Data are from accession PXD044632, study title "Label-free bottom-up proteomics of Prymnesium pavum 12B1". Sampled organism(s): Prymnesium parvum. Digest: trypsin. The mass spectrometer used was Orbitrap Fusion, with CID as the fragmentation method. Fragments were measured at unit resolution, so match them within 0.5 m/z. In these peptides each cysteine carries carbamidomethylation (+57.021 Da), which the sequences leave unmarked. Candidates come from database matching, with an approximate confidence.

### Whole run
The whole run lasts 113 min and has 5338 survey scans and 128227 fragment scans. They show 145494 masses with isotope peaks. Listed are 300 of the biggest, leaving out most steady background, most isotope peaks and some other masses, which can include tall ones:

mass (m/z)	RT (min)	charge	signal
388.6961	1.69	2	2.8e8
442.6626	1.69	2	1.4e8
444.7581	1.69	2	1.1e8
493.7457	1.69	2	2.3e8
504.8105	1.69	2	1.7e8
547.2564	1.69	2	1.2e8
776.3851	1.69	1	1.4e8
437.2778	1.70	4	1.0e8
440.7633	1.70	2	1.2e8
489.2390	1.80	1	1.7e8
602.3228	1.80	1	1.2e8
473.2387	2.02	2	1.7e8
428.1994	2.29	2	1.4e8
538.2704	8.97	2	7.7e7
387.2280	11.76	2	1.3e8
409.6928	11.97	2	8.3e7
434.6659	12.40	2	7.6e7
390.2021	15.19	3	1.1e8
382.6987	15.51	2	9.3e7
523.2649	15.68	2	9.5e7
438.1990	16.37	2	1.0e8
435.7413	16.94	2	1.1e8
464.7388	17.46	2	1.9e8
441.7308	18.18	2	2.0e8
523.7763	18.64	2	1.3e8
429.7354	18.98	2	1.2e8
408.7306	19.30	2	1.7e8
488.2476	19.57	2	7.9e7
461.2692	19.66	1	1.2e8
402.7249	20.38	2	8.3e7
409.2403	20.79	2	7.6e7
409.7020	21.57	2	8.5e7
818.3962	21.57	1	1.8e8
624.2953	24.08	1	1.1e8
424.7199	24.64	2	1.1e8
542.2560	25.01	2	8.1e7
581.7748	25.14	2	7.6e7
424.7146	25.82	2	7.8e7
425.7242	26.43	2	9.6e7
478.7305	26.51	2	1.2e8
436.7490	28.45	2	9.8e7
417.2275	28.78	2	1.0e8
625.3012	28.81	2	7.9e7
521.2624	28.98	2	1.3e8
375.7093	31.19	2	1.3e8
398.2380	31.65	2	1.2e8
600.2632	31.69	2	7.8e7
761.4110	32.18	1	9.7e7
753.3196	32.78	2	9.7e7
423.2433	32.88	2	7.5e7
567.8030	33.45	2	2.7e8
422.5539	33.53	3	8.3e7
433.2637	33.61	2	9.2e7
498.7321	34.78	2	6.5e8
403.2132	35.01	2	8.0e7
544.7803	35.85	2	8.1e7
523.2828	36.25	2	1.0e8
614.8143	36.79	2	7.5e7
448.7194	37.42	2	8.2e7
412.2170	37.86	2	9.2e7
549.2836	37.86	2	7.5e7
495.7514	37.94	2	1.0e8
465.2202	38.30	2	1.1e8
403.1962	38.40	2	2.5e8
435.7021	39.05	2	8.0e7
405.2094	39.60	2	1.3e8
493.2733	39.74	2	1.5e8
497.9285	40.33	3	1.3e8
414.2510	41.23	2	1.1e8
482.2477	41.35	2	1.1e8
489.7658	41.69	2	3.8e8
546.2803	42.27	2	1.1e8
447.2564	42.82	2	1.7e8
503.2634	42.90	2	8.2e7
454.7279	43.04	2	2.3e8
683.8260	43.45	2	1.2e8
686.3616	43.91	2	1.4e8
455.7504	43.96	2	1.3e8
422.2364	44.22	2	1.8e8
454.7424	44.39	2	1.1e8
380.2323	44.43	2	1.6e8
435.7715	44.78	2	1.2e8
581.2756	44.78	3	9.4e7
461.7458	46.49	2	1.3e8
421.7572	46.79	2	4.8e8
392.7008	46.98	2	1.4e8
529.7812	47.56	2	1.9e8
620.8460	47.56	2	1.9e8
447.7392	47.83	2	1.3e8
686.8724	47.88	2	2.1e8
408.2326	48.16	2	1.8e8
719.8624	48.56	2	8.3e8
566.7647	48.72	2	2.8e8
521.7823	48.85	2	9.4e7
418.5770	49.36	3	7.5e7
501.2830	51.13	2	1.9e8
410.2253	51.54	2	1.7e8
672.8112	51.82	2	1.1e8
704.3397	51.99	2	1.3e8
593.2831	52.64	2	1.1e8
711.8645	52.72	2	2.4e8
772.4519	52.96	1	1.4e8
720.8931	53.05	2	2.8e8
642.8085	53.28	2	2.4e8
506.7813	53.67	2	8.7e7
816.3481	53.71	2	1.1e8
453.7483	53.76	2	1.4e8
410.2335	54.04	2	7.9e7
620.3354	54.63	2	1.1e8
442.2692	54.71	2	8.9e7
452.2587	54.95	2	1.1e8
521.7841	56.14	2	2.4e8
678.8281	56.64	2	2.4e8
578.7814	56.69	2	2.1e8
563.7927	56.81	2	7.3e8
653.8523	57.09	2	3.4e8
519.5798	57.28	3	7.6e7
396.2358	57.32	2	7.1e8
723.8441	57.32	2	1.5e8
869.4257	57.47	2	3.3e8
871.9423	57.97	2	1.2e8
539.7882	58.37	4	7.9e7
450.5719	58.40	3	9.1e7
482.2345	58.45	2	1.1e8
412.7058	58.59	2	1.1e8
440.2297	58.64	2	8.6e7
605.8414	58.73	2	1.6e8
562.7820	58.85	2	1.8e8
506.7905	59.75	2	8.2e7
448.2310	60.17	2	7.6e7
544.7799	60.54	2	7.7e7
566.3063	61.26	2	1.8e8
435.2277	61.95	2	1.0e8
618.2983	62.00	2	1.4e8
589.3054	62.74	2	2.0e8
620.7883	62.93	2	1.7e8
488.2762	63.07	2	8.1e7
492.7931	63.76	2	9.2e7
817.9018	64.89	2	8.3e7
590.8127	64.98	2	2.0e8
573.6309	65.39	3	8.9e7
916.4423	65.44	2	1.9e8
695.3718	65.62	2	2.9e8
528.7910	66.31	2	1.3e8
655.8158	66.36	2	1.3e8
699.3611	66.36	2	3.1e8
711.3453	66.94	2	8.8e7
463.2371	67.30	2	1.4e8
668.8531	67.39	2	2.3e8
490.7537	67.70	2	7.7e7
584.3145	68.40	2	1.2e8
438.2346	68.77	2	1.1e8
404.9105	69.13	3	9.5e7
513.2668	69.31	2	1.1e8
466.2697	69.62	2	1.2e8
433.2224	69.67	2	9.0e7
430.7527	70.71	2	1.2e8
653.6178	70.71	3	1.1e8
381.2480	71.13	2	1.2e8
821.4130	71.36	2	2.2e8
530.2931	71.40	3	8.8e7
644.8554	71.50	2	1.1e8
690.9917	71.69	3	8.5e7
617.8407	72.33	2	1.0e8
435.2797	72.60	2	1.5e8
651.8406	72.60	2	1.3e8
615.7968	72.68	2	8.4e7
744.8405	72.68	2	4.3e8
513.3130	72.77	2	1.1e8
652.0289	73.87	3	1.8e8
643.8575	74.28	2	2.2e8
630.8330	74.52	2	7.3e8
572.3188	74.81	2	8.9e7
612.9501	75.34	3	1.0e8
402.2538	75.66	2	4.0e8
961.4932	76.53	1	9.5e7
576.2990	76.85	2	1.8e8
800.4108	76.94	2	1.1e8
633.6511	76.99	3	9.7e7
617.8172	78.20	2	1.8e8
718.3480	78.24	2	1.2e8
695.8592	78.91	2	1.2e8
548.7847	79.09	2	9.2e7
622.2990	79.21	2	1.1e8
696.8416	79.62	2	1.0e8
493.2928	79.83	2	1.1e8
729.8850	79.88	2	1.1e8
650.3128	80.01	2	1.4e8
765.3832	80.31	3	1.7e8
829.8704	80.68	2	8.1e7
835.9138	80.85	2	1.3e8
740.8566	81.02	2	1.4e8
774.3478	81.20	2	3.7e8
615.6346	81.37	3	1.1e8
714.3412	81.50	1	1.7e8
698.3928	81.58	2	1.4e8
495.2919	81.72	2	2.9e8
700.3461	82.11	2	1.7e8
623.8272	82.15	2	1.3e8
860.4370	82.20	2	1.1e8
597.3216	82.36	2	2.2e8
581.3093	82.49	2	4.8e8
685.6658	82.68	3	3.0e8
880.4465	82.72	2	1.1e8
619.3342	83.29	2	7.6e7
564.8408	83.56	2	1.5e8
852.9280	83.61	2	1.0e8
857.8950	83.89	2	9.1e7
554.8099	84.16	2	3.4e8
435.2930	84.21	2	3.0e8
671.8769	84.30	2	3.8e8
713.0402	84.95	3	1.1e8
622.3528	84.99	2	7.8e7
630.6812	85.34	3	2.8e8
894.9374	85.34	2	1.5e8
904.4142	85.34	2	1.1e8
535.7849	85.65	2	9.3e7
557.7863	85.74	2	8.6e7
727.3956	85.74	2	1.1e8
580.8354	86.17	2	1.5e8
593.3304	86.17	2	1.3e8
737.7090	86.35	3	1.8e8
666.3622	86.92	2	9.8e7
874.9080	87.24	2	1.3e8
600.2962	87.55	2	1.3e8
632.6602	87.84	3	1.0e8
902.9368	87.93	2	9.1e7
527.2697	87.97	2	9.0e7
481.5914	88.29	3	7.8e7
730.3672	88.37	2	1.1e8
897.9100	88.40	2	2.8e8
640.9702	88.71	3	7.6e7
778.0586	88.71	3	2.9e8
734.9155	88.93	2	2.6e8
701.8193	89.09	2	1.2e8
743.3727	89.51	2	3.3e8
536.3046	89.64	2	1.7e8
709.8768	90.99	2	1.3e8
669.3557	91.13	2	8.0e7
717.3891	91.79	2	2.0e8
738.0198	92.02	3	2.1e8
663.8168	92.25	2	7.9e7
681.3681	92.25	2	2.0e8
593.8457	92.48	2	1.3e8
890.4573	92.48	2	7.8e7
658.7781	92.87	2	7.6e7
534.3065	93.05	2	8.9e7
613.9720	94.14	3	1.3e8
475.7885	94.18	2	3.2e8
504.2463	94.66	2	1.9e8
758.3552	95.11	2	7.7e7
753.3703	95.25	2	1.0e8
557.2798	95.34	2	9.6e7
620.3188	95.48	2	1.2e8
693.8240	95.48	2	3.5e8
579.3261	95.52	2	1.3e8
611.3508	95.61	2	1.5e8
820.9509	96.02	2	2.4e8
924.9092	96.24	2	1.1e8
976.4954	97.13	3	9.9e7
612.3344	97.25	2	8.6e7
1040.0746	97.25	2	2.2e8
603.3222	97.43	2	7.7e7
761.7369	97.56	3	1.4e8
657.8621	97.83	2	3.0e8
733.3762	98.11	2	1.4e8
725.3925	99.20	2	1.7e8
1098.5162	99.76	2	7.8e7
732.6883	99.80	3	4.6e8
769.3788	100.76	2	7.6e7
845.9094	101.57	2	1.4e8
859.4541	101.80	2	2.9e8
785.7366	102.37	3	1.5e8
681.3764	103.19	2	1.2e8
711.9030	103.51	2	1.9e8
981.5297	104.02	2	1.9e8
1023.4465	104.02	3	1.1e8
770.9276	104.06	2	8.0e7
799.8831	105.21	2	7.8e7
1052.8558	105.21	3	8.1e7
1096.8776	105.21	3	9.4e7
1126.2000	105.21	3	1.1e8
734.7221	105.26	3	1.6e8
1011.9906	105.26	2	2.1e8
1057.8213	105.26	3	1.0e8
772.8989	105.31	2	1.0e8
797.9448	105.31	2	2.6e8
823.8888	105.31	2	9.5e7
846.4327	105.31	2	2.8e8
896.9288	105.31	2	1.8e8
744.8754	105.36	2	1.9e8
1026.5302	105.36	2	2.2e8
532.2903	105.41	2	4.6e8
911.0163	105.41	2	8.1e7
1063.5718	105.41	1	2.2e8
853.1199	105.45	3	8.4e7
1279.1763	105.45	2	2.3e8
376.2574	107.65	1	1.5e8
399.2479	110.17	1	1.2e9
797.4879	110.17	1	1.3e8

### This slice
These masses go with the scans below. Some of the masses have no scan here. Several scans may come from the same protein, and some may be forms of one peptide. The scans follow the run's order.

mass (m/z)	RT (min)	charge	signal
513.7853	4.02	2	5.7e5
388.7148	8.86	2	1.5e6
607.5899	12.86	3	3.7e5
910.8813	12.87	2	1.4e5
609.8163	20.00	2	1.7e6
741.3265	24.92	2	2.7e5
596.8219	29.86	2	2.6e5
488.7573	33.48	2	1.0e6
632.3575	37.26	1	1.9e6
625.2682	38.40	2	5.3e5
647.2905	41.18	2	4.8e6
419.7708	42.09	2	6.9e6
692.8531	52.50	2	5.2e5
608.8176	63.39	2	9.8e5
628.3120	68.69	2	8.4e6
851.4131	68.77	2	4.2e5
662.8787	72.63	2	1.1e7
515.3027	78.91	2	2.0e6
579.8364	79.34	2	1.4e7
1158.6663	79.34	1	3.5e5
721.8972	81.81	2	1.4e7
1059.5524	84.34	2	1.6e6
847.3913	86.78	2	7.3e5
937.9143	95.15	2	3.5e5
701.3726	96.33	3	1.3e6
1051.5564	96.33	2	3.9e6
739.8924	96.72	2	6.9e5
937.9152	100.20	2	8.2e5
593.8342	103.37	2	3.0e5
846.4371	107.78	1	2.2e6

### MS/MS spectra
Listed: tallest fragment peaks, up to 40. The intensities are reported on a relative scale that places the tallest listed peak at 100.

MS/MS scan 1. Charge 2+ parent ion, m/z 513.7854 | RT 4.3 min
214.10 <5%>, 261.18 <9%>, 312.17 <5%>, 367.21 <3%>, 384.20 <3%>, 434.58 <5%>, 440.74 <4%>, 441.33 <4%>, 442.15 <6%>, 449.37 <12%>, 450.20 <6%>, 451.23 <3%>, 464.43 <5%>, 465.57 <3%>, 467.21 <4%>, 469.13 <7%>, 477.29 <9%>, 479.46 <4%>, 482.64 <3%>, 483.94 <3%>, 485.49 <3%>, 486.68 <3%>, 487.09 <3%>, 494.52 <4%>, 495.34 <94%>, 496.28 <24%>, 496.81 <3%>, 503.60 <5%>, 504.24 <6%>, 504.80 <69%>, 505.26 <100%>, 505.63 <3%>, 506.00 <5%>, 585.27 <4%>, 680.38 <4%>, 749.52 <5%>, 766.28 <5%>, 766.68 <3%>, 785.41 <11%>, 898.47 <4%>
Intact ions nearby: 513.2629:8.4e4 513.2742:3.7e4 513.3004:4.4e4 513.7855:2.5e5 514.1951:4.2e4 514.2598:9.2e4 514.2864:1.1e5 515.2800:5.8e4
Sequence: QLAARPENK
Certainty: very high
Source protein: Cysteine synthase (AB1Y20_004784, A0AB34IZ40)
Assignments:
214.10 a2
261.18 y2
367.21 b4-NH3
384.20 b4
469.13 y4-H2O
487.09 y4
504.80 precursor-H2O²⁺
749.52 b7-NH3
766.28 b7
785.41 y7
898.47 y8

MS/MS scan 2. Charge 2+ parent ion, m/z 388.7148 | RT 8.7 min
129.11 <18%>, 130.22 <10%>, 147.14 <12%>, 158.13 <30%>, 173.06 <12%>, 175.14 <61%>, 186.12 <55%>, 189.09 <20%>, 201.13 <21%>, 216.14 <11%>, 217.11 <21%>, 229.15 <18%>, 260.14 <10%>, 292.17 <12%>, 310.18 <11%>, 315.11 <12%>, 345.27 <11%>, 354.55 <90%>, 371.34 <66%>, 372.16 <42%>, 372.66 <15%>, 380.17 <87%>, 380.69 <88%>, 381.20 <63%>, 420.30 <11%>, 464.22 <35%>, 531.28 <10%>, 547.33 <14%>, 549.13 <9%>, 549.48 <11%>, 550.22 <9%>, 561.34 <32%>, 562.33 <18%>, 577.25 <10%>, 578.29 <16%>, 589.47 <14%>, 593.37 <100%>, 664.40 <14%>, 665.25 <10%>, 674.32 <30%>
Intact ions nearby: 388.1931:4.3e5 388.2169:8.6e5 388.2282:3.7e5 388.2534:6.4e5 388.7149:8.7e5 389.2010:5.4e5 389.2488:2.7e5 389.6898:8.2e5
Sequence: not identified

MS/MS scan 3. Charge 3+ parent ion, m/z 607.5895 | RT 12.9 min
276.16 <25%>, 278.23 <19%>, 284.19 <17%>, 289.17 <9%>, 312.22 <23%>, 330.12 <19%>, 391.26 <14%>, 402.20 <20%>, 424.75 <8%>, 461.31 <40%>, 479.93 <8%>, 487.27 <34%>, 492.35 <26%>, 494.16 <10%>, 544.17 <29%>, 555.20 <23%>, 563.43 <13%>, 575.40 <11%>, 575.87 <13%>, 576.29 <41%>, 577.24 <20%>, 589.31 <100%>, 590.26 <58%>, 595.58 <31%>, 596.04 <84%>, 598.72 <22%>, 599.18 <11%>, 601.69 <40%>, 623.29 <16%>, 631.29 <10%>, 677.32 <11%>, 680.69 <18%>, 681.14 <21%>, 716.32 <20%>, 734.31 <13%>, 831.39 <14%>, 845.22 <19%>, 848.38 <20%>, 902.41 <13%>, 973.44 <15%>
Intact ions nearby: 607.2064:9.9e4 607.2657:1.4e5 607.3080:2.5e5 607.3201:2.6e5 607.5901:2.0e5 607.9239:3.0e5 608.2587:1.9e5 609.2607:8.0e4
Sequence: RGDEEEEGANGTDGSAAR
Certainty: high
Source protein: Histone deacetylase complex subunit SAP30 Sin3 binding domain-containing protein (AB1Y20_000662, A0AB34K622)
Assignments:
424.75 y9²⁺
461.31 y5
479.93 y11-H2O²⁺
487.27 b9²⁺
544.17 b10²⁺ or y12-H2O²⁺
576.29 y6
577.24 y6 13C
601.69 precursor-H2O³⁺
623.29 b12²⁺
677.32 y7
680.69 b13²⁺
716.32 b6
734.31 y8
831.39 y9-NH3
845.22 b7
848.38 y9
902.41 b8
973.44 b9

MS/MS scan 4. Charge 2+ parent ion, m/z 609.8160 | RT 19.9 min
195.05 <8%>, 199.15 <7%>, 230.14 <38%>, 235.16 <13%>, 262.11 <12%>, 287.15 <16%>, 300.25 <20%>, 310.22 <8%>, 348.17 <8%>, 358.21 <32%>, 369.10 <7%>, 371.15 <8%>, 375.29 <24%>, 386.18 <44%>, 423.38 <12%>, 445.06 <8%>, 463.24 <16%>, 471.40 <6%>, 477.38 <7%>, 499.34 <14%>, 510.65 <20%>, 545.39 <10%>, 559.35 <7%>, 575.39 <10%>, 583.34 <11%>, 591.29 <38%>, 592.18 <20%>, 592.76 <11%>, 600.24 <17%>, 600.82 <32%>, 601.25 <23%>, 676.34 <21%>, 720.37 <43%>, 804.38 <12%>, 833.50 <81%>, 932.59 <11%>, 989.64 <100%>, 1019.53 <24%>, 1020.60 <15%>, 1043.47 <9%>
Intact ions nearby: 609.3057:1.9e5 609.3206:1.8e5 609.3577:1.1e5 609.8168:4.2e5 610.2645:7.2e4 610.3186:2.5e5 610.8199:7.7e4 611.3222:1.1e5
Sequence: TQGVIENTQTK
Certainty: very high
Source protein: Cilia- and flagella-associated protein 53 (AB1Y20_009099, A0AB34JZE6)
Assignments:
230.14 b2
287.15 b3
358.21 a4 or y3-H2O
369.10 b4-NH3
386.18 b4
471.40 a5
477.38 y4
499.34 b5
559.35 y10²⁺
591.29 y5
592.18 y5 13C
600.82 precursor-H2O²⁺
720.37 y6
833.50 y7
932.59 y8
989.64 y9

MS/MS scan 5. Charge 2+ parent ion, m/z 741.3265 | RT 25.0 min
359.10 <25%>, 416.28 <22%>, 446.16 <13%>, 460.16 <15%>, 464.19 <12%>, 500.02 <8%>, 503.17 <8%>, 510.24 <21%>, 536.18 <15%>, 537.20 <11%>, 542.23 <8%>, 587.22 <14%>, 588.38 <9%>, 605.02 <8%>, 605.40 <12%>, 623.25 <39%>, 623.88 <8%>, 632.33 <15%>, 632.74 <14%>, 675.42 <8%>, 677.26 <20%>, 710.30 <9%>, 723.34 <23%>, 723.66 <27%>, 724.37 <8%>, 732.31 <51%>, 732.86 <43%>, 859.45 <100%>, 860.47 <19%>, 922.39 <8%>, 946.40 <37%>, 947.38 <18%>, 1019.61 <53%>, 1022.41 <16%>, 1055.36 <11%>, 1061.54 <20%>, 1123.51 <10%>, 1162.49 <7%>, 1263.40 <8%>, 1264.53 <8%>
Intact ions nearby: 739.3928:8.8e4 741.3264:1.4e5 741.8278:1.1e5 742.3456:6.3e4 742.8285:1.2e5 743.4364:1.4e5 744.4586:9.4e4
Sequence: SMTTDSPSSQTSPR
Certainty: very high
Source protein: DUSP domain-containing protein (AB1Y20_001172, A0AB34KA47)
Assignments:
359.10 y3
460.16 y4
536.18 b5
623.25 b6
632.33 y12²⁺
675.42 y6
732.31 precursor-H2O²⁺
859.45 y8
860.47 y8 13C
946.40 y9
947.38 y9 13C
1022.41 b10
1061.54 y10
1123.51 b11
1162.49 y11

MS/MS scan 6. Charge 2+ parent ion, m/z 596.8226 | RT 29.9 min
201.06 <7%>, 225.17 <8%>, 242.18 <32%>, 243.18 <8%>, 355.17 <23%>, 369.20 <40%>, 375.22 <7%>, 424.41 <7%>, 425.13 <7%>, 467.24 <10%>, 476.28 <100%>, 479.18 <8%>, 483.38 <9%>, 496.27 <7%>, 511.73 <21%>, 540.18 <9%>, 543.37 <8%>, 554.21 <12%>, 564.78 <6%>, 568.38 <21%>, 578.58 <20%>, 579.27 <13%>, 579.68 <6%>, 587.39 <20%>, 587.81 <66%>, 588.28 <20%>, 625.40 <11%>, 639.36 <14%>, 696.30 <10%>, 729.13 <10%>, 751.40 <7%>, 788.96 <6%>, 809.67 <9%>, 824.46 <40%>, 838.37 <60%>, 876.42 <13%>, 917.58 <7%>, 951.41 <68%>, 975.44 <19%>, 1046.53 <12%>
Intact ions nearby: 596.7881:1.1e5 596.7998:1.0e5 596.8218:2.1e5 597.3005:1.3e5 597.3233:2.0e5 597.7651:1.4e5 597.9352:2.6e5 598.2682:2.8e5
Sequence: VAAPGSAAAQPPR
Certainty: very high
Source protein: Protein MON2 homolog (AB1Y20_007511, A0AB34IZ11)
Assignments:
242.18 b3
369.20 y3
467.24 y10-H2O²⁺
476.28 y10²⁺
479.18 y4-H2O
483.38 b6
511.73 y11²⁺
554.21 b7
568.38 y5
587.81 precursor-H2O²⁺
625.40 b8
639.36 y6
696.30 b9
824.46 b10
951.41 y10

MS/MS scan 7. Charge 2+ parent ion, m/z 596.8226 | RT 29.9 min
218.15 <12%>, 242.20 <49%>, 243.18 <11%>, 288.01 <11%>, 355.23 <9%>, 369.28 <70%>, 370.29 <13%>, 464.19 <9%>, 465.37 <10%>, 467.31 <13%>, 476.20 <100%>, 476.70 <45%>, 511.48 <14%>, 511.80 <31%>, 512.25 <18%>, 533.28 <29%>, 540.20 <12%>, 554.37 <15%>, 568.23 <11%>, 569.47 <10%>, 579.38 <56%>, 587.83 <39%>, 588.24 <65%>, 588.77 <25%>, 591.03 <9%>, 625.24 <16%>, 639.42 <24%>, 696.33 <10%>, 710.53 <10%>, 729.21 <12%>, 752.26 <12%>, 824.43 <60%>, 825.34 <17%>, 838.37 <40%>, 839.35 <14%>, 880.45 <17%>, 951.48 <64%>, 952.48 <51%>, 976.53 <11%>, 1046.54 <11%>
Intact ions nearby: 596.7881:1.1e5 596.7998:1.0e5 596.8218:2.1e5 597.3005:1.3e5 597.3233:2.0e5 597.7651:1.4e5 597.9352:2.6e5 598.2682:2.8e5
The same precursor as scan 6 and at about the same time. Shared peaks include that scan's b9, b10, y3, y5, y6, y10, y10²⁺ and y11²⁺.
Sequence: VAAPGSAAAQPPR
Certainty: very high
Source protein: Protein MON2 homolog (AB1Y20_007511, A0AB34IZ11)
Assignments:
242.20 b3
369.28 y3
370.29 y3 13C
465.37 b6-H2O
467.31 y10-H2O²⁺
476.20 y10²⁺
511.80 y11²⁺
554.37 b7
568.23 y5
588.24 precursor-H2O²⁺
625.24 b8
639.42 y6
696.33 b9
710.53 y7
824.43 b10
825.34 b10 13C
951.48 y10

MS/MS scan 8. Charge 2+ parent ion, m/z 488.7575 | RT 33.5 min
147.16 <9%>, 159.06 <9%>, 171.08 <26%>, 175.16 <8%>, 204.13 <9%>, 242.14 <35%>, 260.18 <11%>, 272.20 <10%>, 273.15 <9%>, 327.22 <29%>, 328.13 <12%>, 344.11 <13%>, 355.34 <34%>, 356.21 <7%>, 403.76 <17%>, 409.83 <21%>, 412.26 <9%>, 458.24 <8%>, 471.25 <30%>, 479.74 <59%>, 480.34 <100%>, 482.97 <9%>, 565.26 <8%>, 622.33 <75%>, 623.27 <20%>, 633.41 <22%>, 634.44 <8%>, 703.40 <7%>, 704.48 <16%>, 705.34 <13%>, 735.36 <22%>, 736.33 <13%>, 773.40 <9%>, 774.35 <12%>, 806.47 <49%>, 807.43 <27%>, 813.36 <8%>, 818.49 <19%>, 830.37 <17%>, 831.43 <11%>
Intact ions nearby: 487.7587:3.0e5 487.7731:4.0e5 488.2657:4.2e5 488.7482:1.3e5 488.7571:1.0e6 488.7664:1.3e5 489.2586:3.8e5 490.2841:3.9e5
Sequence: VAALGDM[+15.9949]VGK
Certainty: very high
Source protein: Cysteine synthase (AB1Y20_004784, A0AB34IZ40)
Assignments:
147.16 y1
171.08 b2
204.13 y2
242.14 b3
327.22 a4
355.34 b4
356.21 b4 13C
403.76 y8²⁺
412.26 b5
479.74 precursor-H2O²⁺
565.26 y5
622.33 y6
623.27 y6 13C
735.36 y7
736.33 y7 13C
773.40 b8
806.47 y8
807.43 y8 13C
813.36 b9-NH3
830.37 b9
831.43 b9 13C

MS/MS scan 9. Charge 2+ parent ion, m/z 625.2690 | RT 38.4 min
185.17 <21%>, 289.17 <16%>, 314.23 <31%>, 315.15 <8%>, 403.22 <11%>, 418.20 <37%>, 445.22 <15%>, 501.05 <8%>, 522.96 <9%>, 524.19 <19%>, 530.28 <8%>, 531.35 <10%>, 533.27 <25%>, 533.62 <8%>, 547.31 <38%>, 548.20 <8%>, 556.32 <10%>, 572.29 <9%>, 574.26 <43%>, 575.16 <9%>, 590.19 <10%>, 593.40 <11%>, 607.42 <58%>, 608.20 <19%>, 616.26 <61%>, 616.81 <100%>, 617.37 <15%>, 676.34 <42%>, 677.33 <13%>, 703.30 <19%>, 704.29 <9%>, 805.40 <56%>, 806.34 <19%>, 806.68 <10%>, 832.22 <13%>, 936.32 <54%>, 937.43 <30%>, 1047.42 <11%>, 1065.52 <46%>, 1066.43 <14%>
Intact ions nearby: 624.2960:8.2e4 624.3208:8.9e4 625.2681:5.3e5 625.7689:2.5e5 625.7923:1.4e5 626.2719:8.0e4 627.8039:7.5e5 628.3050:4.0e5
Sequence: ALEMEEEENR
Certainty: very high
Source protein: Cilia- and flagella-associated protein 53 (AB1Y20_009099, A0AB34JZE6)
Assignments:
185.17 b2
289.17 y2
314.23 b3
403.22 y6²⁺
418.20 y3
445.22 b4
524.19 y8-H2O²⁺
530.28 y4-NH3
533.27 y8²⁺
547.31 y4
548.20 y4 13C
556.32 b5-H2O
574.26 b5
575.16 b5 13C
616.26 precursor-H2O²⁺
676.34 y5
677.33 y5 13C
703.30 b6
704.29 b6 13C
805.40 y6
806.34 y6 13C
832.22 b7
936.32 y7
937.43 y7 13C
1047.42 y8-H2O or a9
1065.52 y8
1066.43 y8 13C

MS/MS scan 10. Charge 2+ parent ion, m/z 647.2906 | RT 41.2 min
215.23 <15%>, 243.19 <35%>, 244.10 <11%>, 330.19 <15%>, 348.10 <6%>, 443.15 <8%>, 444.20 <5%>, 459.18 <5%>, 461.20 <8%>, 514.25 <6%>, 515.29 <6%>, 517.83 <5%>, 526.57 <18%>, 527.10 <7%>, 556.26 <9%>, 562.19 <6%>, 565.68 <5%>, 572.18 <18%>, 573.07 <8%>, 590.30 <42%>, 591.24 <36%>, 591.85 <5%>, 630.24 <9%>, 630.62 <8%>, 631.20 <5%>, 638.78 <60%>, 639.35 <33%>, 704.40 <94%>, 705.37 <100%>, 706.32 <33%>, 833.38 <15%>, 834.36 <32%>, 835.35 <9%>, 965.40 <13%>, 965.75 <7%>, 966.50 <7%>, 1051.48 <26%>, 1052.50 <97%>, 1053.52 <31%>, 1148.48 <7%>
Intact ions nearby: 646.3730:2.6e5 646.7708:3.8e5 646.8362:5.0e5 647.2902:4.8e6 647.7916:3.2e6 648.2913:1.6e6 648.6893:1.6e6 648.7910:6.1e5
Sequence: LESMEPCNSVK
Certainty: high
Source protein: Cysteine synthase (AB1Y20_004784, A0AB34IZ40)
Assignments:
215.23 a2
243.19 b2
330.19 b3
443.15 b4-H2O
461.20 b4
526.57 y9²⁺
562.19 a5
572.18 b5-H2O
573.07 b5-H2O 13C
590.30 b5
638.78 precursor-H2O²⁺
704.40 y6
833.38 y7
1051.48 y9

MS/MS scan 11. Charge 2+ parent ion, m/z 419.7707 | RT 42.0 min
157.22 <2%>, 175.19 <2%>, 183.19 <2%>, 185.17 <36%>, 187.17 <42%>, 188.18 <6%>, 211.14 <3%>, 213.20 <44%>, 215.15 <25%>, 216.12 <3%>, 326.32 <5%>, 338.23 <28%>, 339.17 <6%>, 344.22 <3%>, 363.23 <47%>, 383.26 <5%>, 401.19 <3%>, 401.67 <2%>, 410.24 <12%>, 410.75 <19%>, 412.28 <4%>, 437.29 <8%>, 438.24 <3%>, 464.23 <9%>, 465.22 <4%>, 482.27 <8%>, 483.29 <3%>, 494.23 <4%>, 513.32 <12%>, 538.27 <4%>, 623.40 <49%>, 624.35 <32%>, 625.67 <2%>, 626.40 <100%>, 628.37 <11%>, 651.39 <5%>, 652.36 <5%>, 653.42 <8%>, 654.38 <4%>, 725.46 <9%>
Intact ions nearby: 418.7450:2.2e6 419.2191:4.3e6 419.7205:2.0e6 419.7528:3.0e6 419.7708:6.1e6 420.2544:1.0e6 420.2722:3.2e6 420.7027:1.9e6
Sequence: LVLTPAPK
Certainty: very high
Source protein: Cysteine synthase (AB1Y20_004784, A0AB34IZ40)
Assignments:
185.17 a2
213.20 b2
326.32 b3
363.23 y7²⁺
410.75 precursor-H2O²⁺
412.28 y4
513.32 y5
626.40 y6
725.46 y7

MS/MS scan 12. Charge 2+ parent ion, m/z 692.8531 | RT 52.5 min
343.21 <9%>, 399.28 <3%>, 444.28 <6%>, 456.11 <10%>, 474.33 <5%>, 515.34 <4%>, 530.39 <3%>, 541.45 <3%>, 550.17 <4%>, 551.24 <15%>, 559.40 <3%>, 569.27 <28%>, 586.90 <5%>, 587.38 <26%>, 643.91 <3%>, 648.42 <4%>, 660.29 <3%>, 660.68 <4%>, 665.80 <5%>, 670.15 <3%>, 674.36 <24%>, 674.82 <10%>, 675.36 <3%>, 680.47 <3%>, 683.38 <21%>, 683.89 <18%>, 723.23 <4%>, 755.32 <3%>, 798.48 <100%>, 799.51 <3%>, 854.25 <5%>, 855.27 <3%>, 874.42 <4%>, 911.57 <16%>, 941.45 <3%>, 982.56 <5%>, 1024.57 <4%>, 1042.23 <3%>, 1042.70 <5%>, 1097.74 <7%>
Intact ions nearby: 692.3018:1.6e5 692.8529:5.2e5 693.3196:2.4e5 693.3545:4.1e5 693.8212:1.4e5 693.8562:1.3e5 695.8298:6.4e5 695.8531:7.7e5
Sequence: STVDALPADATPAR
Certainty: very high
Source protein: Protein MON2 homolog (AB1Y20_007511, A0AB34IZ11)
Assignments:
343.21 y3
444.28 y4
456.11 y9²⁺ or b5-H2O
474.33 b5
515.34 y5
559.40 a6
569.27 b6-H2O
587.38 b6
683.38 y7-H2O
683.89 precursor-H2O²⁺
755.32 b8
798.48 y8
799.51 y8 13C
911.57 y9
941.45 b10
982.56 y10
1024.57 b11-H2O
1042.70 b11
1097.74 y11

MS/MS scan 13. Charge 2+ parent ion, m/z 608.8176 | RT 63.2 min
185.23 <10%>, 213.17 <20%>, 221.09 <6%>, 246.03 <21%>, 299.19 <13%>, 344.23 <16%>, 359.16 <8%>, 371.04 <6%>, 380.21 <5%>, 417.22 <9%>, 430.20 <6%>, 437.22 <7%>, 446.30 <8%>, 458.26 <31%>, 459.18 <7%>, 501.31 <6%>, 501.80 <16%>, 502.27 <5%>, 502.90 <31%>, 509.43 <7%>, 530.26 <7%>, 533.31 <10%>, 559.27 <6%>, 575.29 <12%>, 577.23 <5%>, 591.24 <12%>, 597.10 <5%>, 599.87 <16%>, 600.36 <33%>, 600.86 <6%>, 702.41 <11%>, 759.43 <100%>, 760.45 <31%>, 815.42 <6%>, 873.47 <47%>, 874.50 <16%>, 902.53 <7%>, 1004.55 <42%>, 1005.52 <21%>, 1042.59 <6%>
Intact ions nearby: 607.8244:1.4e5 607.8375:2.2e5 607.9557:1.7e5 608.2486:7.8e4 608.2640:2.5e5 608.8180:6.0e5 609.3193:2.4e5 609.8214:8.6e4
Sequence: VLMNPESSLAR
Certainty: very high
Source protein: Ubiquitin-like domain-containing protein (AB1Y20_000562, A0AB34K5P3)
Assignments:
185.23 a2
213.17 b2
246.03 y2
344.23 b3
359.16 y3
380.21 y7²⁺
430.20 a4
437.22 y8²⁺
446.30 y4
458.26 b4
459.18 b4 13C
502.90 y9²⁺
533.31 y5
559.27 y10²⁺
599.87 precursor-H2O²⁺
759.43 y7
760.45 y7 13C
873.47 y8
874.50 y8 13C
1004.55 y9
1005.52 y9 13C
1042.59 b10

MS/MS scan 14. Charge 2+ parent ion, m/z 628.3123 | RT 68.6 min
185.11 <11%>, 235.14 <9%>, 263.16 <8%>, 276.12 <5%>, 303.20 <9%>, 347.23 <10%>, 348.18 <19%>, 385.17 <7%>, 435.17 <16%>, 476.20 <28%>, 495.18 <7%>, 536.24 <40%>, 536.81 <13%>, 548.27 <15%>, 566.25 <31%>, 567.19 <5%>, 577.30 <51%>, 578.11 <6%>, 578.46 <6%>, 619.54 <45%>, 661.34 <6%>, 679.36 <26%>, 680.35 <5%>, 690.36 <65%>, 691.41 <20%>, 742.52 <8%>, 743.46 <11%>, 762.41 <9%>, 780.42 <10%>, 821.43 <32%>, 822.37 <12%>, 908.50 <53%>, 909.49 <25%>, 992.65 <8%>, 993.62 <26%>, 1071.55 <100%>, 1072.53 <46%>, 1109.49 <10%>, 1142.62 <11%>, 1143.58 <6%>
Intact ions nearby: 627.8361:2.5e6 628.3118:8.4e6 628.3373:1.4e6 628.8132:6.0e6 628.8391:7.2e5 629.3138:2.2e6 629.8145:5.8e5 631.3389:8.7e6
Sequence: IAYSMITEAEK
Certainty: very high
Source protein: Cysteine synthase (AB1Y20_004784, A0AB34IZ40)
Assignments:
185.11 b2
276.12 y2
347.23 y3
348.18 b3
435.17 b4
476.20 y4
536.24 y9²⁺
548.27 b5-H2O
566.25 b5
567.19 b5 13C
577.30 y5
578.11 y5 13C
619.54 precursor-H2O²⁺
661.34 b6-H2O
679.36 b6
680.35 b6 13C
690.36 y6
691.41 y6 13C
762.41 b7-H2O
780.42 b7
821.43 y7
822.37 y7 13C
908.50 y8
909.49 b8
1071.55 y9
1072.53 y9 13C
1109.49 b10
1142.62 y10
1143.58 y10 13C

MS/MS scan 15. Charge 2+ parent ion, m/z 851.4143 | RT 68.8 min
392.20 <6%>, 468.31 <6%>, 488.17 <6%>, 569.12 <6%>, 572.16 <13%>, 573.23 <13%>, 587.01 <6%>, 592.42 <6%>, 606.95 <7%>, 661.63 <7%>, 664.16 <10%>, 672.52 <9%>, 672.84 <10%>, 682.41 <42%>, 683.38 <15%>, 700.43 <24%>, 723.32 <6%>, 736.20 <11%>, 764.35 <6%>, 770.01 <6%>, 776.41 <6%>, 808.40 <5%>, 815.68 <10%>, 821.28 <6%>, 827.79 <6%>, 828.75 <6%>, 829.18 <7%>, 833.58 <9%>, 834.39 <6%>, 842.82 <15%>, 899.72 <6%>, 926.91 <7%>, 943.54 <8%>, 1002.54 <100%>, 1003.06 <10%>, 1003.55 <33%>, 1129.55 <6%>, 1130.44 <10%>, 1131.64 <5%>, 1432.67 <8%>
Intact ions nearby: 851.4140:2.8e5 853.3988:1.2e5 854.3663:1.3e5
Sequence: TPASETIPESVENATR
Certainty: high
Source protein: DUSP domain-containing protein (AB1Y20_001172, A0AB34KA47)
Assignments:
468.31 b5-H2O
569.12 b6-H2O
672.52 a7 or y6-NH3
682.41 b7-H2O
683.38 b7-H2O 13C
700.43 b7
776.41 y7
1002.54 y9
1432.67 y13

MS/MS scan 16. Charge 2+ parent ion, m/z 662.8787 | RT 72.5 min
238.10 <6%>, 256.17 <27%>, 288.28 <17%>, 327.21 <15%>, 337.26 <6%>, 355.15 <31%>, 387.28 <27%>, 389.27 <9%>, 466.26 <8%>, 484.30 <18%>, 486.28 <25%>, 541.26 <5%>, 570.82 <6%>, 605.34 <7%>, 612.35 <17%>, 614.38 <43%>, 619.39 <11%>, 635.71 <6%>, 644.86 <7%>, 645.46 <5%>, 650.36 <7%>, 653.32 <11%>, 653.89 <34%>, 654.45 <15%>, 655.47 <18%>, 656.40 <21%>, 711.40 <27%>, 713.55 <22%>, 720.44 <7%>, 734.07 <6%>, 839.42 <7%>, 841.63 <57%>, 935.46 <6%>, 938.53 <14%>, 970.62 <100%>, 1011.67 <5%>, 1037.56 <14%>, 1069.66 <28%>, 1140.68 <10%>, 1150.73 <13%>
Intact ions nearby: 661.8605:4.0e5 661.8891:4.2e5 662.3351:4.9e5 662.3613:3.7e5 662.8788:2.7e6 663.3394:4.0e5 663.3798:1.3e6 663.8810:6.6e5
Sequence: SPAVEQVQVVLR
Certainty: very high
Source protein: Uncharacterized protein (AB1Y20_017486, A0AB34JLF0)
Assignments:
238.10 b3-H2O
256.17 b3
288.28 y2
327.21 a4
337.26 b4-H2O
355.15 b4
387.28 y3
466.26 b5-H2O
484.30 b5
486.28 y4
570.82 y10²⁺
612.35 b6
614.38 y5
619.39 y11²⁺
653.89 precursor-H2O²⁺
711.40 b7
713.55 y6
839.42 b8
841.63 y7
938.53 b9
970.62 y8
1037.56 b10
1069.66 y9
1140.68 y10
1150.73 b11

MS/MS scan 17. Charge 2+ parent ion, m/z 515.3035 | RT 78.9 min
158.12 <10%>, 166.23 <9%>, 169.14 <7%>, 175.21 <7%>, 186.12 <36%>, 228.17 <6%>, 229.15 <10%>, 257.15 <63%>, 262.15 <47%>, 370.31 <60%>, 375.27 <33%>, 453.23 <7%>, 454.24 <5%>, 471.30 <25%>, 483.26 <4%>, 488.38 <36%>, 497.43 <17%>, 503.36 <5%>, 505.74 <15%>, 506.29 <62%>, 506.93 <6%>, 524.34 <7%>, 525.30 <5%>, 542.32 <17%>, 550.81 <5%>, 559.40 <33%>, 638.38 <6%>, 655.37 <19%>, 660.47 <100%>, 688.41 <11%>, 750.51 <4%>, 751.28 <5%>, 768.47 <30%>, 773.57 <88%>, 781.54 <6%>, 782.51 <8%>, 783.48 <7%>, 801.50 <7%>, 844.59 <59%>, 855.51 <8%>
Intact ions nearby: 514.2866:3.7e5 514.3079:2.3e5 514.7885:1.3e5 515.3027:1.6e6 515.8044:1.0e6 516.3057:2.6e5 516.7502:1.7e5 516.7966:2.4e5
Sequence: NAALTAILSR
Certainty: very high
Source protein: Ubiquitin-like domain-containing protein (AB1Y20_000562, A0AB34K5P3)
Assignments:
158.12 a2 or y1-NH3
169.14 b2-NH3
175.21 y1
186.12 b2
229.15 a3
257.15 b3
262.15 y2
370.31 b4
375.27 y3
453.23 b5-H2O
471.30 b5
488.38 y4
506.29 precursor-H2O²⁺
524.34 b6-H2O
542.32 b6
559.40 y5
638.38 b7-NH3
655.37 b7
660.47 y6
750.51 b8-H2O
768.47 b8
773.57 y7
844.59 y8
855.51 b9

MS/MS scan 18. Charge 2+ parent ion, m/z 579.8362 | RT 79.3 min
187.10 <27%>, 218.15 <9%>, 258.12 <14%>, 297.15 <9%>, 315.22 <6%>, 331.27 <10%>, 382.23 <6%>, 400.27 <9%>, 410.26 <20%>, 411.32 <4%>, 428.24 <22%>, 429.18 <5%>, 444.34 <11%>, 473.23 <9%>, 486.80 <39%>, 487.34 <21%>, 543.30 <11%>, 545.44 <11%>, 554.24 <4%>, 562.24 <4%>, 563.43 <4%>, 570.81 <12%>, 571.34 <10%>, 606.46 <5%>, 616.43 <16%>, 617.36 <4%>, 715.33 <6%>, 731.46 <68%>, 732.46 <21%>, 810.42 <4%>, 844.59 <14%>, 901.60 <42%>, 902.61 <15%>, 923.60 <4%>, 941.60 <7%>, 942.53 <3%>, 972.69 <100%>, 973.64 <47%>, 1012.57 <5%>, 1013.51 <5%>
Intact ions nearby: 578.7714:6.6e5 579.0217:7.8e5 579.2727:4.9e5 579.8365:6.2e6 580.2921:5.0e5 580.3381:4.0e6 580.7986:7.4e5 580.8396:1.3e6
Sequence: SVAGLDATILAK
Certainty: very high
Source protein: Cysteine synthase (AB1Y20_004784, A0AB34IZ40)
Assignments:
187.10 b2
218.15 y2
258.12 b3
297.15 b4-H2O
315.22 b4
331.27 y3
400.27 a5
410.26 b5-H2O
411.32 b5-H2O 13C
428.24 b5
429.18 b5 13C
444.34 y4
486.80 y10²⁺
543.30 b6
545.44 y5
570.81 precursor-H2O²⁺
616.43 y6
617.36 y6 13C
715.33 b8
731.46 y7
732.46 y7 13C
810.42 b9-H2O
844.59 y8
901.60 y9
902.61 y9 13C
923.60 b10-H2O
941.60 b10
942.53 b10 13C
972.69 y10
973.64 y10 13C
1012.57 b11

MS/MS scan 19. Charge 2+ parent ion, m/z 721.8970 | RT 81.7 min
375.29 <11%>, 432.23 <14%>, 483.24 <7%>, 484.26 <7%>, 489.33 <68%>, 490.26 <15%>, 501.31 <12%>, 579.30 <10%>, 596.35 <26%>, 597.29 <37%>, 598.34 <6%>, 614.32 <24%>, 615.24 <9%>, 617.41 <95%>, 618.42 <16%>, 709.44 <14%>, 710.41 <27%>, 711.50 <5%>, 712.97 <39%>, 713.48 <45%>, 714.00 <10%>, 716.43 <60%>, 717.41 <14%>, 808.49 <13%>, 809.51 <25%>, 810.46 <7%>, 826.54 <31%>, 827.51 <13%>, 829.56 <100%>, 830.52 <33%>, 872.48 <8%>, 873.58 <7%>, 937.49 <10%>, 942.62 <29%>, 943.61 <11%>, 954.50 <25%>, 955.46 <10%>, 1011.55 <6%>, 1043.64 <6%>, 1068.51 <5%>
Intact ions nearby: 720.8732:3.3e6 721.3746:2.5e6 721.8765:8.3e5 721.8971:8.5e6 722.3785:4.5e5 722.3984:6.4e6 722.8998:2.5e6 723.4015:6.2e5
Sequence: GLDNTILVQGGSLR
Certainty: very high
Source protein: Uncharacterized protein (AB1Y20_017486, A0AB34JLF0)
Assignments:
375.29 y3
432.23 y4
483.24 b5-H2O
484.26 b5-NH3
489.33 y5
490.26 y5 13C
501.31 b5
579.30 y11²⁺
596.35 b6-H2O
597.29 b6-NH3
598.34 b6-NH3 13C
614.32 b6
615.24 b6 13C
617.41 y6
618.42 y6 13C
709.44 b7-H2O
710.41 b7-NH3
711.50 b7-NH3 13C
712.97 precursor-H2O²⁺
716.43 y7
717.41 y7 13C
808.49 b8-H2O
809.51 b8-NH3
810.46 b8-NH3 13C
826.54 b8
827.51 b8 13C
829.56 y8
830.52 y8 13C
937.49 b9-NH3
942.62 y9
943.61 y9 13C
954.50 b9
955.46 b9 13C
1011.55 b10
1043.64 y10
1068.51 b11

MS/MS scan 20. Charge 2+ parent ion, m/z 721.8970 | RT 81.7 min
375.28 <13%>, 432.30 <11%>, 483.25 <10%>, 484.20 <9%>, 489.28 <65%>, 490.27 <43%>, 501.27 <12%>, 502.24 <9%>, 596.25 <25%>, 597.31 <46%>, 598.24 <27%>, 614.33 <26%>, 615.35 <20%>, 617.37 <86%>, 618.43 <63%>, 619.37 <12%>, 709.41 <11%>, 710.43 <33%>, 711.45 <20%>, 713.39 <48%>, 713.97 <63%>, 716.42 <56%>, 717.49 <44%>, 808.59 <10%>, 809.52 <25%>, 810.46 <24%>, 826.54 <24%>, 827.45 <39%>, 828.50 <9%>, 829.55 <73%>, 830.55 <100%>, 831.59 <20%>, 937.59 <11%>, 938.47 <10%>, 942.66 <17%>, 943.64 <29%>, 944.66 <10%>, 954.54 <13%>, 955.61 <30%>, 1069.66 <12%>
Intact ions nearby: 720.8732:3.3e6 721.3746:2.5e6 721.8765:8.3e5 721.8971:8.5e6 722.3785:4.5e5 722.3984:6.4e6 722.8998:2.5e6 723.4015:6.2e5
The same precursor as scan 19 and at about the same time. Shared peaks include that scan's b9, y3, y4, y5, y6, y7, y8 and y9.
Sequence: GLDNTILVQGGSLR
Certainty: very high
Source protein: Uncharacterized protein (AB1Y20_017486, A0AB34JLF0)
Assignments:
375.28 y3
432.30 y4
483.25 b5-H2O
489.28 y5
501.27 b5
596.25 b6-H2O
597.31 b6-NH3
614.33 b6
617.37 y6
709.41 b7-H2O
710.43 b7-NH3
713.39 precursor-H2O²⁺
716.42 y7
808.59 b8-H2O
809.52 b8-NH3
826.54 b8
829.55 y8
937.59 b9-NH3
942.66 y9
954.54 b9

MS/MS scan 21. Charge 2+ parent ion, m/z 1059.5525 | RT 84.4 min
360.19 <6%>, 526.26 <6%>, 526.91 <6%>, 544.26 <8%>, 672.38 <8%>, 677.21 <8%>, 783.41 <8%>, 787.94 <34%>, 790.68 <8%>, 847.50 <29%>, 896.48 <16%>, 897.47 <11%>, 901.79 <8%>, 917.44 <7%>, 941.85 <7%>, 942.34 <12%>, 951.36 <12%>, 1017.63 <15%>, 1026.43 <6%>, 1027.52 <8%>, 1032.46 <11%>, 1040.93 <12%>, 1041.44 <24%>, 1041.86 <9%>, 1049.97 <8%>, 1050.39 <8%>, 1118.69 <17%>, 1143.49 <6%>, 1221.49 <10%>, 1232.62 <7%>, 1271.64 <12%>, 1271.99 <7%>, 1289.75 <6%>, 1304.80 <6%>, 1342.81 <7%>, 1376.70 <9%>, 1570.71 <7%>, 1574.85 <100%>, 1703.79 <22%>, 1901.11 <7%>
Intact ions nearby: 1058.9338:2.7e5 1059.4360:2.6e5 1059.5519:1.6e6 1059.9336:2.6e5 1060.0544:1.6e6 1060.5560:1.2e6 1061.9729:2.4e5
Sequence: TTLVEPTSGNTGIGLAM[+15.9949]VAAAK
Certainty: very high
Source protein: Cysteine synthase (AB1Y20_004784, A0AB34IZ40)
Assignments:
360.19 y4
526.26 b5-H2O
544.26 b5
677.21 y7
787.94 y17²⁺
847.50 y9
1017.63 y11
1118.69 y12
1232.62 y13
1271.64 b13
1289.75 y14
1376.70 y15
1574.85 y17
1703.79 y18
1901.11 b20

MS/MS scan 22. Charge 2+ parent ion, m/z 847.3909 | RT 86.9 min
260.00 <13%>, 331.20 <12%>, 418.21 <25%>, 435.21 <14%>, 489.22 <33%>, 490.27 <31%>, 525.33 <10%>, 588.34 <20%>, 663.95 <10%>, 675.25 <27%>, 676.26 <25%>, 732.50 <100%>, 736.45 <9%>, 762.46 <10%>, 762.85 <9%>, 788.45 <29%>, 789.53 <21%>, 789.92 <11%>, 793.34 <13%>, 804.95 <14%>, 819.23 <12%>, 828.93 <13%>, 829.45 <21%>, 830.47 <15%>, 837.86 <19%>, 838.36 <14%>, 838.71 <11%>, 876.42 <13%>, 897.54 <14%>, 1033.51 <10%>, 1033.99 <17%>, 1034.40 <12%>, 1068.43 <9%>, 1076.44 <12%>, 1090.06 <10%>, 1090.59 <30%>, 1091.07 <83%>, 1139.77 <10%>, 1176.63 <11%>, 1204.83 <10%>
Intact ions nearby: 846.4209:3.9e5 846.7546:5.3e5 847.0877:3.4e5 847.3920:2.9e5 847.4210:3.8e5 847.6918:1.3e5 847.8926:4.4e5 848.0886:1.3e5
Sequence: YNINIGDDEGLPMSR
Certainty: very high
Source protein: DUSP domain-containing protein (AB1Y20_001172, A0AB34KA47)
Assignments:
260.00 b2-H2O
675.25 b6
838.36 precursor-H2O²⁺
1034.40 b9
1076.44 y10

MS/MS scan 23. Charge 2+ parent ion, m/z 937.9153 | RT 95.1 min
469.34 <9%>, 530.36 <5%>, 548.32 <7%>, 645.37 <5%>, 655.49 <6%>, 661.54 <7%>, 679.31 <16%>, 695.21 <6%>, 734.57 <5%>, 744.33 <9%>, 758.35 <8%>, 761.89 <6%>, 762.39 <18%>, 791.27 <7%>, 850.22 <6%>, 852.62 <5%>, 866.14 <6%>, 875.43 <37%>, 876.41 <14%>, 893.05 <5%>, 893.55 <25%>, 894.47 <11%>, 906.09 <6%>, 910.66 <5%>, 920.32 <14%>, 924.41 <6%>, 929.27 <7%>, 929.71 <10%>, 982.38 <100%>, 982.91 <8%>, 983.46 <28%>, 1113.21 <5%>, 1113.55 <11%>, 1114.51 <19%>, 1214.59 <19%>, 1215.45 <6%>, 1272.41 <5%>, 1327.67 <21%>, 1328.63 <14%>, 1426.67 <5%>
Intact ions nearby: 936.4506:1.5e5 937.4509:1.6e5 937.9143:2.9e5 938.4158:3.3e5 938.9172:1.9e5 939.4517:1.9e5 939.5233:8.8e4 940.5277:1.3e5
Sequence: GYDLVLTMPESM[+15.9949]SMER
Certainty: low
Other candidates: GYDLVLTMPESMSM[+15.9949]ER - very low
Localization is not certain.
Source protein: Cysteine synthase (AB1Y20_004784, A0AB34IZ40)
Assignments (top candidate):
530.36 b5-H2O
548.32 b5
655.49 y11-H2O²⁺
661.54 b6
734.57 a7
762.39 b7
875.43 b8-H2O
876.41 b8-H2O 13C
893.55 b8
894.47 b8 13C
982.38 y8
1113.55 y9
1214.59 y10
1215.45 y10 13C
1327.67 y11
1328.63 y11 13C
1426.67 y12

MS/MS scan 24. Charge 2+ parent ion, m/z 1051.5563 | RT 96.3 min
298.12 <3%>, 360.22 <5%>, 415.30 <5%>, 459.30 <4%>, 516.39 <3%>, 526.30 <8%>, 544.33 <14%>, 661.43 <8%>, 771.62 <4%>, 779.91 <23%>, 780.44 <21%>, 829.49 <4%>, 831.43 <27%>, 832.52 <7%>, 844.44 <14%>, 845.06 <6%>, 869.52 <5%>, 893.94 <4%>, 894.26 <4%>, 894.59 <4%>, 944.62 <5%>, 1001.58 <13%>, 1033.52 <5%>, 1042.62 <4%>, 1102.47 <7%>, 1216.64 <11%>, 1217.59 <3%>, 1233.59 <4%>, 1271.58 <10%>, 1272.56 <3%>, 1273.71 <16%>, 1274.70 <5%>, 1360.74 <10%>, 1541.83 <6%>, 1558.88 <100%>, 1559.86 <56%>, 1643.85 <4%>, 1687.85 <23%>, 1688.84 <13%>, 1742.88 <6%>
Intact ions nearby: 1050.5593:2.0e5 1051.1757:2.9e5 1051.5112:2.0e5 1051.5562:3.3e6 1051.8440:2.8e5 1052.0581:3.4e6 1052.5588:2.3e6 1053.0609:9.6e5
Relative to scan 21, the neutral mass is about 15.99 Da lighter. The peaks in common include that scan's b5, b13 and y4. Moved by the same mass: that scan's y7 to 661.43, y9 to 831.43, y11 to 1001.58, y12 to 1102.47, y13 to 1216.64.
Sequence: TTLVEPTSGNTGIGLAMVAAAK
Certainty: very high
Source protein: Cysteine synthase (AB1Y20_004784, A0AB34IZ40)
Assignments:
298.12 b3-H2O
360.22 y4
415.30 b4
459.30 y5
516.39 a5
526.30 b5-H2O
544.33 b5
661.43 y7
779.91 y17²⁺
829.49 b8
831.43 y9
832.52 y9 13C
844.44 y18²⁺
893.94 y19²⁺
944.62 y10
1001.58 y11
1042.62 precursor-H2O²⁺
1102.47 y12
1216.64 y13
1217.59 y13 13C
1271.58 b13
1272.56 b13 13C
1273.71 y14
1274.70 y14 13C
1360.74 y15
1541.83 y17-NH3
1558.88 y17
1559.86 y17 13C
1643.85 b17
1687.85 y18
1688.84 y18 13C
1742.88 b18

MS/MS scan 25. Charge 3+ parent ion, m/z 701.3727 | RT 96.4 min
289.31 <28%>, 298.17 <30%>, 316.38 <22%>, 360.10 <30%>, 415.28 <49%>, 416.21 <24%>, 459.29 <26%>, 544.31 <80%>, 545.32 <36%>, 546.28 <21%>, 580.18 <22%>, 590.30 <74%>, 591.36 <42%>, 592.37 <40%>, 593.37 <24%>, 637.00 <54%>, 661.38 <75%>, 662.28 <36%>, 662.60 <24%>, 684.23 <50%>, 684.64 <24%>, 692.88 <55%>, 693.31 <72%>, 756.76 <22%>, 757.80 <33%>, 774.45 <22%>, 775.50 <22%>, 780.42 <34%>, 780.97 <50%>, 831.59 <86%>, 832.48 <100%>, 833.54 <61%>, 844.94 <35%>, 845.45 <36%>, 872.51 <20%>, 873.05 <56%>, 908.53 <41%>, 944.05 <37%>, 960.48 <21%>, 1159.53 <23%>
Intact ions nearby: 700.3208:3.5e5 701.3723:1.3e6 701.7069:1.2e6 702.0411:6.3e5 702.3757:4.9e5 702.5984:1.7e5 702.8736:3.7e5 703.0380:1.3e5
Same neutral mass as scan 24, at another charge and at about the same time. Recurring here: that scan's b4, b5, y4, y5, y7 and y9.
Sequence: TTLVEPTSGNTGIGLAMVAAAK
Certainty: very high
Source protein: Cysteine synthase (AB1Y20_004784, A0AB34IZ40)
Assignments:
289.31 y3
298.17 b3-H2O
360.10 y4
415.28 b4
459.29 y5
544.31 b5
545.32 b5 13C
580.18 b12²⁺
590.30 y6
661.38 y7
662.28 y7 13C
756.76 b16²⁺
774.45 y8
780.42 y17²⁺
831.59 y9

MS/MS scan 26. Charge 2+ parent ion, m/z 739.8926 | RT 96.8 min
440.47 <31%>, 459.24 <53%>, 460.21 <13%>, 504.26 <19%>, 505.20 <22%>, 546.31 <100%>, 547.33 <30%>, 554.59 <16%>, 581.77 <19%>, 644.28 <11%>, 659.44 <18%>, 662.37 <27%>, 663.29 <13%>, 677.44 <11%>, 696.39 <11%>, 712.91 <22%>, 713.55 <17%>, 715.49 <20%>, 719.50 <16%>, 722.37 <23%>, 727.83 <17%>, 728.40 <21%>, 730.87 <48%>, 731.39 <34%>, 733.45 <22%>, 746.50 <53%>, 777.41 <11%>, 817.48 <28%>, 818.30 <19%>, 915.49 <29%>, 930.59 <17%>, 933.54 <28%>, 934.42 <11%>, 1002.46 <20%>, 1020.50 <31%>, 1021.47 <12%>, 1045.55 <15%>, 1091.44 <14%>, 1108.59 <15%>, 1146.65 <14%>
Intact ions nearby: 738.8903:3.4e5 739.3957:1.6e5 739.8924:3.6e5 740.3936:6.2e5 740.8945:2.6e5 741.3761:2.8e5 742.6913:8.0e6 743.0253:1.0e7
Sequence: GFQTDLASISAQIK
Certainty: very high
Source protein: Vacuolar protein sorting-associated protein 52 homolog (AB1Y20_001650, A0AB34K8X3)
Assignments:
459.24 y4
460.21 y4 13C
546.31 y5
547.33 y5 13C
644.28 b6-H2O
659.44 y6
662.37 b6
663.29 b6 13C
730.87 precursor-H2O²⁺
733.45 b7
746.50 y7
817.48 y8
818.30 y8 13C
915.49 b9-H2O
930.59 y9
933.54 b9
934.42 b9 13C
1002.46 b10-H2O
1020.50 b10
1021.47 b10 13C
1045.55 y10
1091.44 b11
1146.65 y11

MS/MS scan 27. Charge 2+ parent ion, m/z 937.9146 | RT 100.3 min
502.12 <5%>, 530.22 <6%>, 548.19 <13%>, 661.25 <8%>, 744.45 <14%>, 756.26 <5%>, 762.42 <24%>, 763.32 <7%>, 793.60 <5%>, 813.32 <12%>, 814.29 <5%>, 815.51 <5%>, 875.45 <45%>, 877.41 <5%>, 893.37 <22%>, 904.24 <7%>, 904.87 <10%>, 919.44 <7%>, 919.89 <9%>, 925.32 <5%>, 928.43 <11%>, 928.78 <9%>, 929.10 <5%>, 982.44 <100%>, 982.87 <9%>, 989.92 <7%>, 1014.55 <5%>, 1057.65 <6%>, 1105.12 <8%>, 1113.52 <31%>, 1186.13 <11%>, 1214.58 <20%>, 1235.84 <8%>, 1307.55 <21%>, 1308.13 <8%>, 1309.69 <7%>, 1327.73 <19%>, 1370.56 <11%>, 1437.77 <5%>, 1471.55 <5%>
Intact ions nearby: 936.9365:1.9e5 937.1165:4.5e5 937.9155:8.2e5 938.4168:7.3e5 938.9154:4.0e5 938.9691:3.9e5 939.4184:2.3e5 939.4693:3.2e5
Sequence: GYDLVLTMPESM[+15.9949]SMER
Certainty: low
Other candidates: GYDLVLTMPESMSM[+15.9949]ER - very low
Localization is not certain.
Source protein: Cysteine synthase (AB1Y20_004784, A0AB34IZ40)
Assignments (top candidate):
530.22 b5-H2O
548.19 b5
661.25 b6
744.45 b7-H2O
756.26 y6
762.42 b7
763.32 b7 13C
875.45 b8-H2O
893.37 b8
928.78 precursor-H2O²⁺
982.44 y8
1113.52 y9
1214.58 y10
1309.69 y11-H2O
1327.73 y11

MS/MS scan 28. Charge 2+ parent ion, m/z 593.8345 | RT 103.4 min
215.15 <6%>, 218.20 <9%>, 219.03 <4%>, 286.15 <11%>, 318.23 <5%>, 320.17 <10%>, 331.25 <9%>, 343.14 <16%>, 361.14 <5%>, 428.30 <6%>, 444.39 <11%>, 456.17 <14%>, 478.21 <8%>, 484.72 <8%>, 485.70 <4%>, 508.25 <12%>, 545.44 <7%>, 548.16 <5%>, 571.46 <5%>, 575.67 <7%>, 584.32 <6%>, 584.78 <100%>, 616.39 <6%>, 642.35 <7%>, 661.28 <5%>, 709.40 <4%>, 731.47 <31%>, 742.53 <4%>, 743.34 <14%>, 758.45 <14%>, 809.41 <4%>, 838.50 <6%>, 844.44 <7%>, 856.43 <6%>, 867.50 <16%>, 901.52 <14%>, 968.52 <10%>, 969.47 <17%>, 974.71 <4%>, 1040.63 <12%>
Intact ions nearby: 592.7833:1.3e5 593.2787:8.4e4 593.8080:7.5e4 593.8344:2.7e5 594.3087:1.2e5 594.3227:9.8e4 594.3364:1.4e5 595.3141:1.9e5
Relative to scan 18, the neutral mass is about 28.00 Da heavier. Shared peaks include that scan's y2, y3, y4, y5, y6, y7, y8 and y9. Moved by the same mass: scan 18's b2 to 215.15, b3 to 286.15, b4 to 343.14, b5 to 456.17, b6 to 571.46.
Sequence: [+27.9949]-SVAGLDATILAK
Certainty: high
Source protein: Cysteine synthase (AB1Y20_004784, A0AB34IZ40)
Assignments:
215.15 b2
218.20 y2
286.15 b3
331.25 y3
343.14 b4
428.30 a5
444.39 y4
456.17 b5
545.44 y5
571.46 b6
584.78 precursor-H2O²⁺
616.39 y6
642.35 b7
731.47 y7
743.34 b8
838.50 b9-H2O
844.44 y8
856.43 b9
901.52 y9
969.47 b10
1040.63 b11

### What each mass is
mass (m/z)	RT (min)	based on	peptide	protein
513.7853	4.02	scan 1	QLAARPENK	Cysteine synthase (A0AB34IZ40)
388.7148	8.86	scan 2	unassigned	-
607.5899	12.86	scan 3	RGDEEEEGANGTDGSAAR	Histone deacetylase complex subunit SAP30 Sin3 binding domain-containing protein (A0AB34K622)
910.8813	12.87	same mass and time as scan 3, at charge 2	RGDEEEEGANGTDGSAAR	Histone deacetylase complex subunit SAP30 Sin3 binding domain-containing protein (A0AB34K622)
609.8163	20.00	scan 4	TQGVIENTQTK	Cilia- and flagella-associated protein 53 (A0AB34JZE6)
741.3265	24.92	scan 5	SMTTDSPSSQTSPR	DUSP domain-containing protein (A0AB34KA47)
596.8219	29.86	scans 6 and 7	VAAPGSAAAQPPR	Protein MON2 homolog (A0AB34IZ11)
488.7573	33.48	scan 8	VAALGDM[+15.9949]VGK	Cysteine synthase (A0AB34IZ40)
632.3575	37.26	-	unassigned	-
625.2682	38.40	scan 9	ALEMEEEENR	Cilia- and flagella-associated protein 53 (A0AB34JZE6)
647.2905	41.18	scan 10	LESMEPCNSVK	Cysteine synthase (A0AB34IZ40)
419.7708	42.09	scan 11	LVLTPAPK	Cysteine synthase (A0AB34IZ40)
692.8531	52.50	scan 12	STVDALPADATPAR	Protein MON2 homolog (A0AB34IZ11)
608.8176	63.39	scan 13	VLMNPESSLAR	Ubiquitin-like domain-containing protein (A0AB34K5P3)
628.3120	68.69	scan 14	IAYSMITEAEK	Cysteine synthase (A0AB34IZ40)
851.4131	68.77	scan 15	TPASETIPESVENATR	DUSP domain-containing protein (A0AB34KA47)
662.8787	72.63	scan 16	SPAVEQVQVVLR	Uncharacterized protein (A0AB34JLF0)
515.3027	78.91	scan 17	NAALTAILSR	Ubiquitin-like domain-containing protein (A0AB34K5P3)
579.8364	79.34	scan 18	SVAGLDATILAK	Cysteine synthase (A0AB34IZ40)
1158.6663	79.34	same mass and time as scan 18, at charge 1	SVAGLDATILAK	Cysteine synthase (A0AB34IZ40)
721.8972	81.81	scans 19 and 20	GLDNTILVQGGSLR	Uncharacterized protein (A0AB34JLF0)
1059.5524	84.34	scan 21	TTLVEPTSGNTGIGLAM[+15.9949]VAAAK	Cysteine synthase (A0AB34IZ40)
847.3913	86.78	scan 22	YNINIGDDEGLPMSR	DUSP domain-containing protein (A0AB34KA47)
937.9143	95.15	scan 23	GYDLVLTMPESM[+15.9949]SMER (site uncertain)	Cysteine synthase (A0AB34IZ40)
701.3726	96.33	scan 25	TTLVEPTSGNTGIGLAMVAAAK	Cysteine synthase (A0AB34IZ40)
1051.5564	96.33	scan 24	TTLVEPTSGNTGIGLAMVAAAK	Cysteine synthase (A0AB34IZ40)
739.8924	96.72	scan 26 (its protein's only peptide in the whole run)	GFQTDLASISAQIK	Vacuolar protein sorting-associated protein 52 homolog (A0AB34K8X3) (rests on one peptide)
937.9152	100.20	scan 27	GYDLVLTMPESM[+15.9949]SMER (site uncertain)	Cysteine synthase (A0AB34IZ40)
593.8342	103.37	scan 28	[+27.9949]-SVAGLDATILAK	Cysteine synthase (A0AB34IZ40)
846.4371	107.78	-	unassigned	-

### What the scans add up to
- Scans 1, 8, 10, 11, 14, 18, 21, 23, 24, 25, 27 and 28: 8 peptides of Cysteine synthase (AB1Y20_004784, A0AB34IZ40). These scans cover residues 32-41, 66-88, 91-101, 110-147, 158-165 and 323-331 of its 369 residues.
- Scans 4 and 9: 2 peptides of Cilia- and flagella-associated protein 53 (AB1Y20_009099, A0AB34JZE6). These scans cover residues 44-54 and 164-173 of its 480 residues.
- Scans 5, 15 and 22: 3 peptides of DUSP domain-containing protein (AB1Y20_001172, A0AB34KA47). These scans cover residues 184-197, 259-274 and 752-766 of its 1018 residues.
- Scans 6, 7 and 12: 2 peptides of Protein MON2 homolog (AB1Y20_007511, A0AB34IZ11). These scans cover residues 196-209 and 844-856 of its 1822 residues.
- Scans 13 and 17: 2 peptides of Ubiquitin-like domain-containing protein (AB1Y20_000562, A0AB34K5P3). These scans cover residues 73-82 and 418-428 of its 441 residues.
- Scans 16, 19 and 20: 2 peptides of Uncharacterized protein (AB1Y20_017486, A0AB34JLF0). These scans cover residues 49-62 and 68-79 of its 272 residues.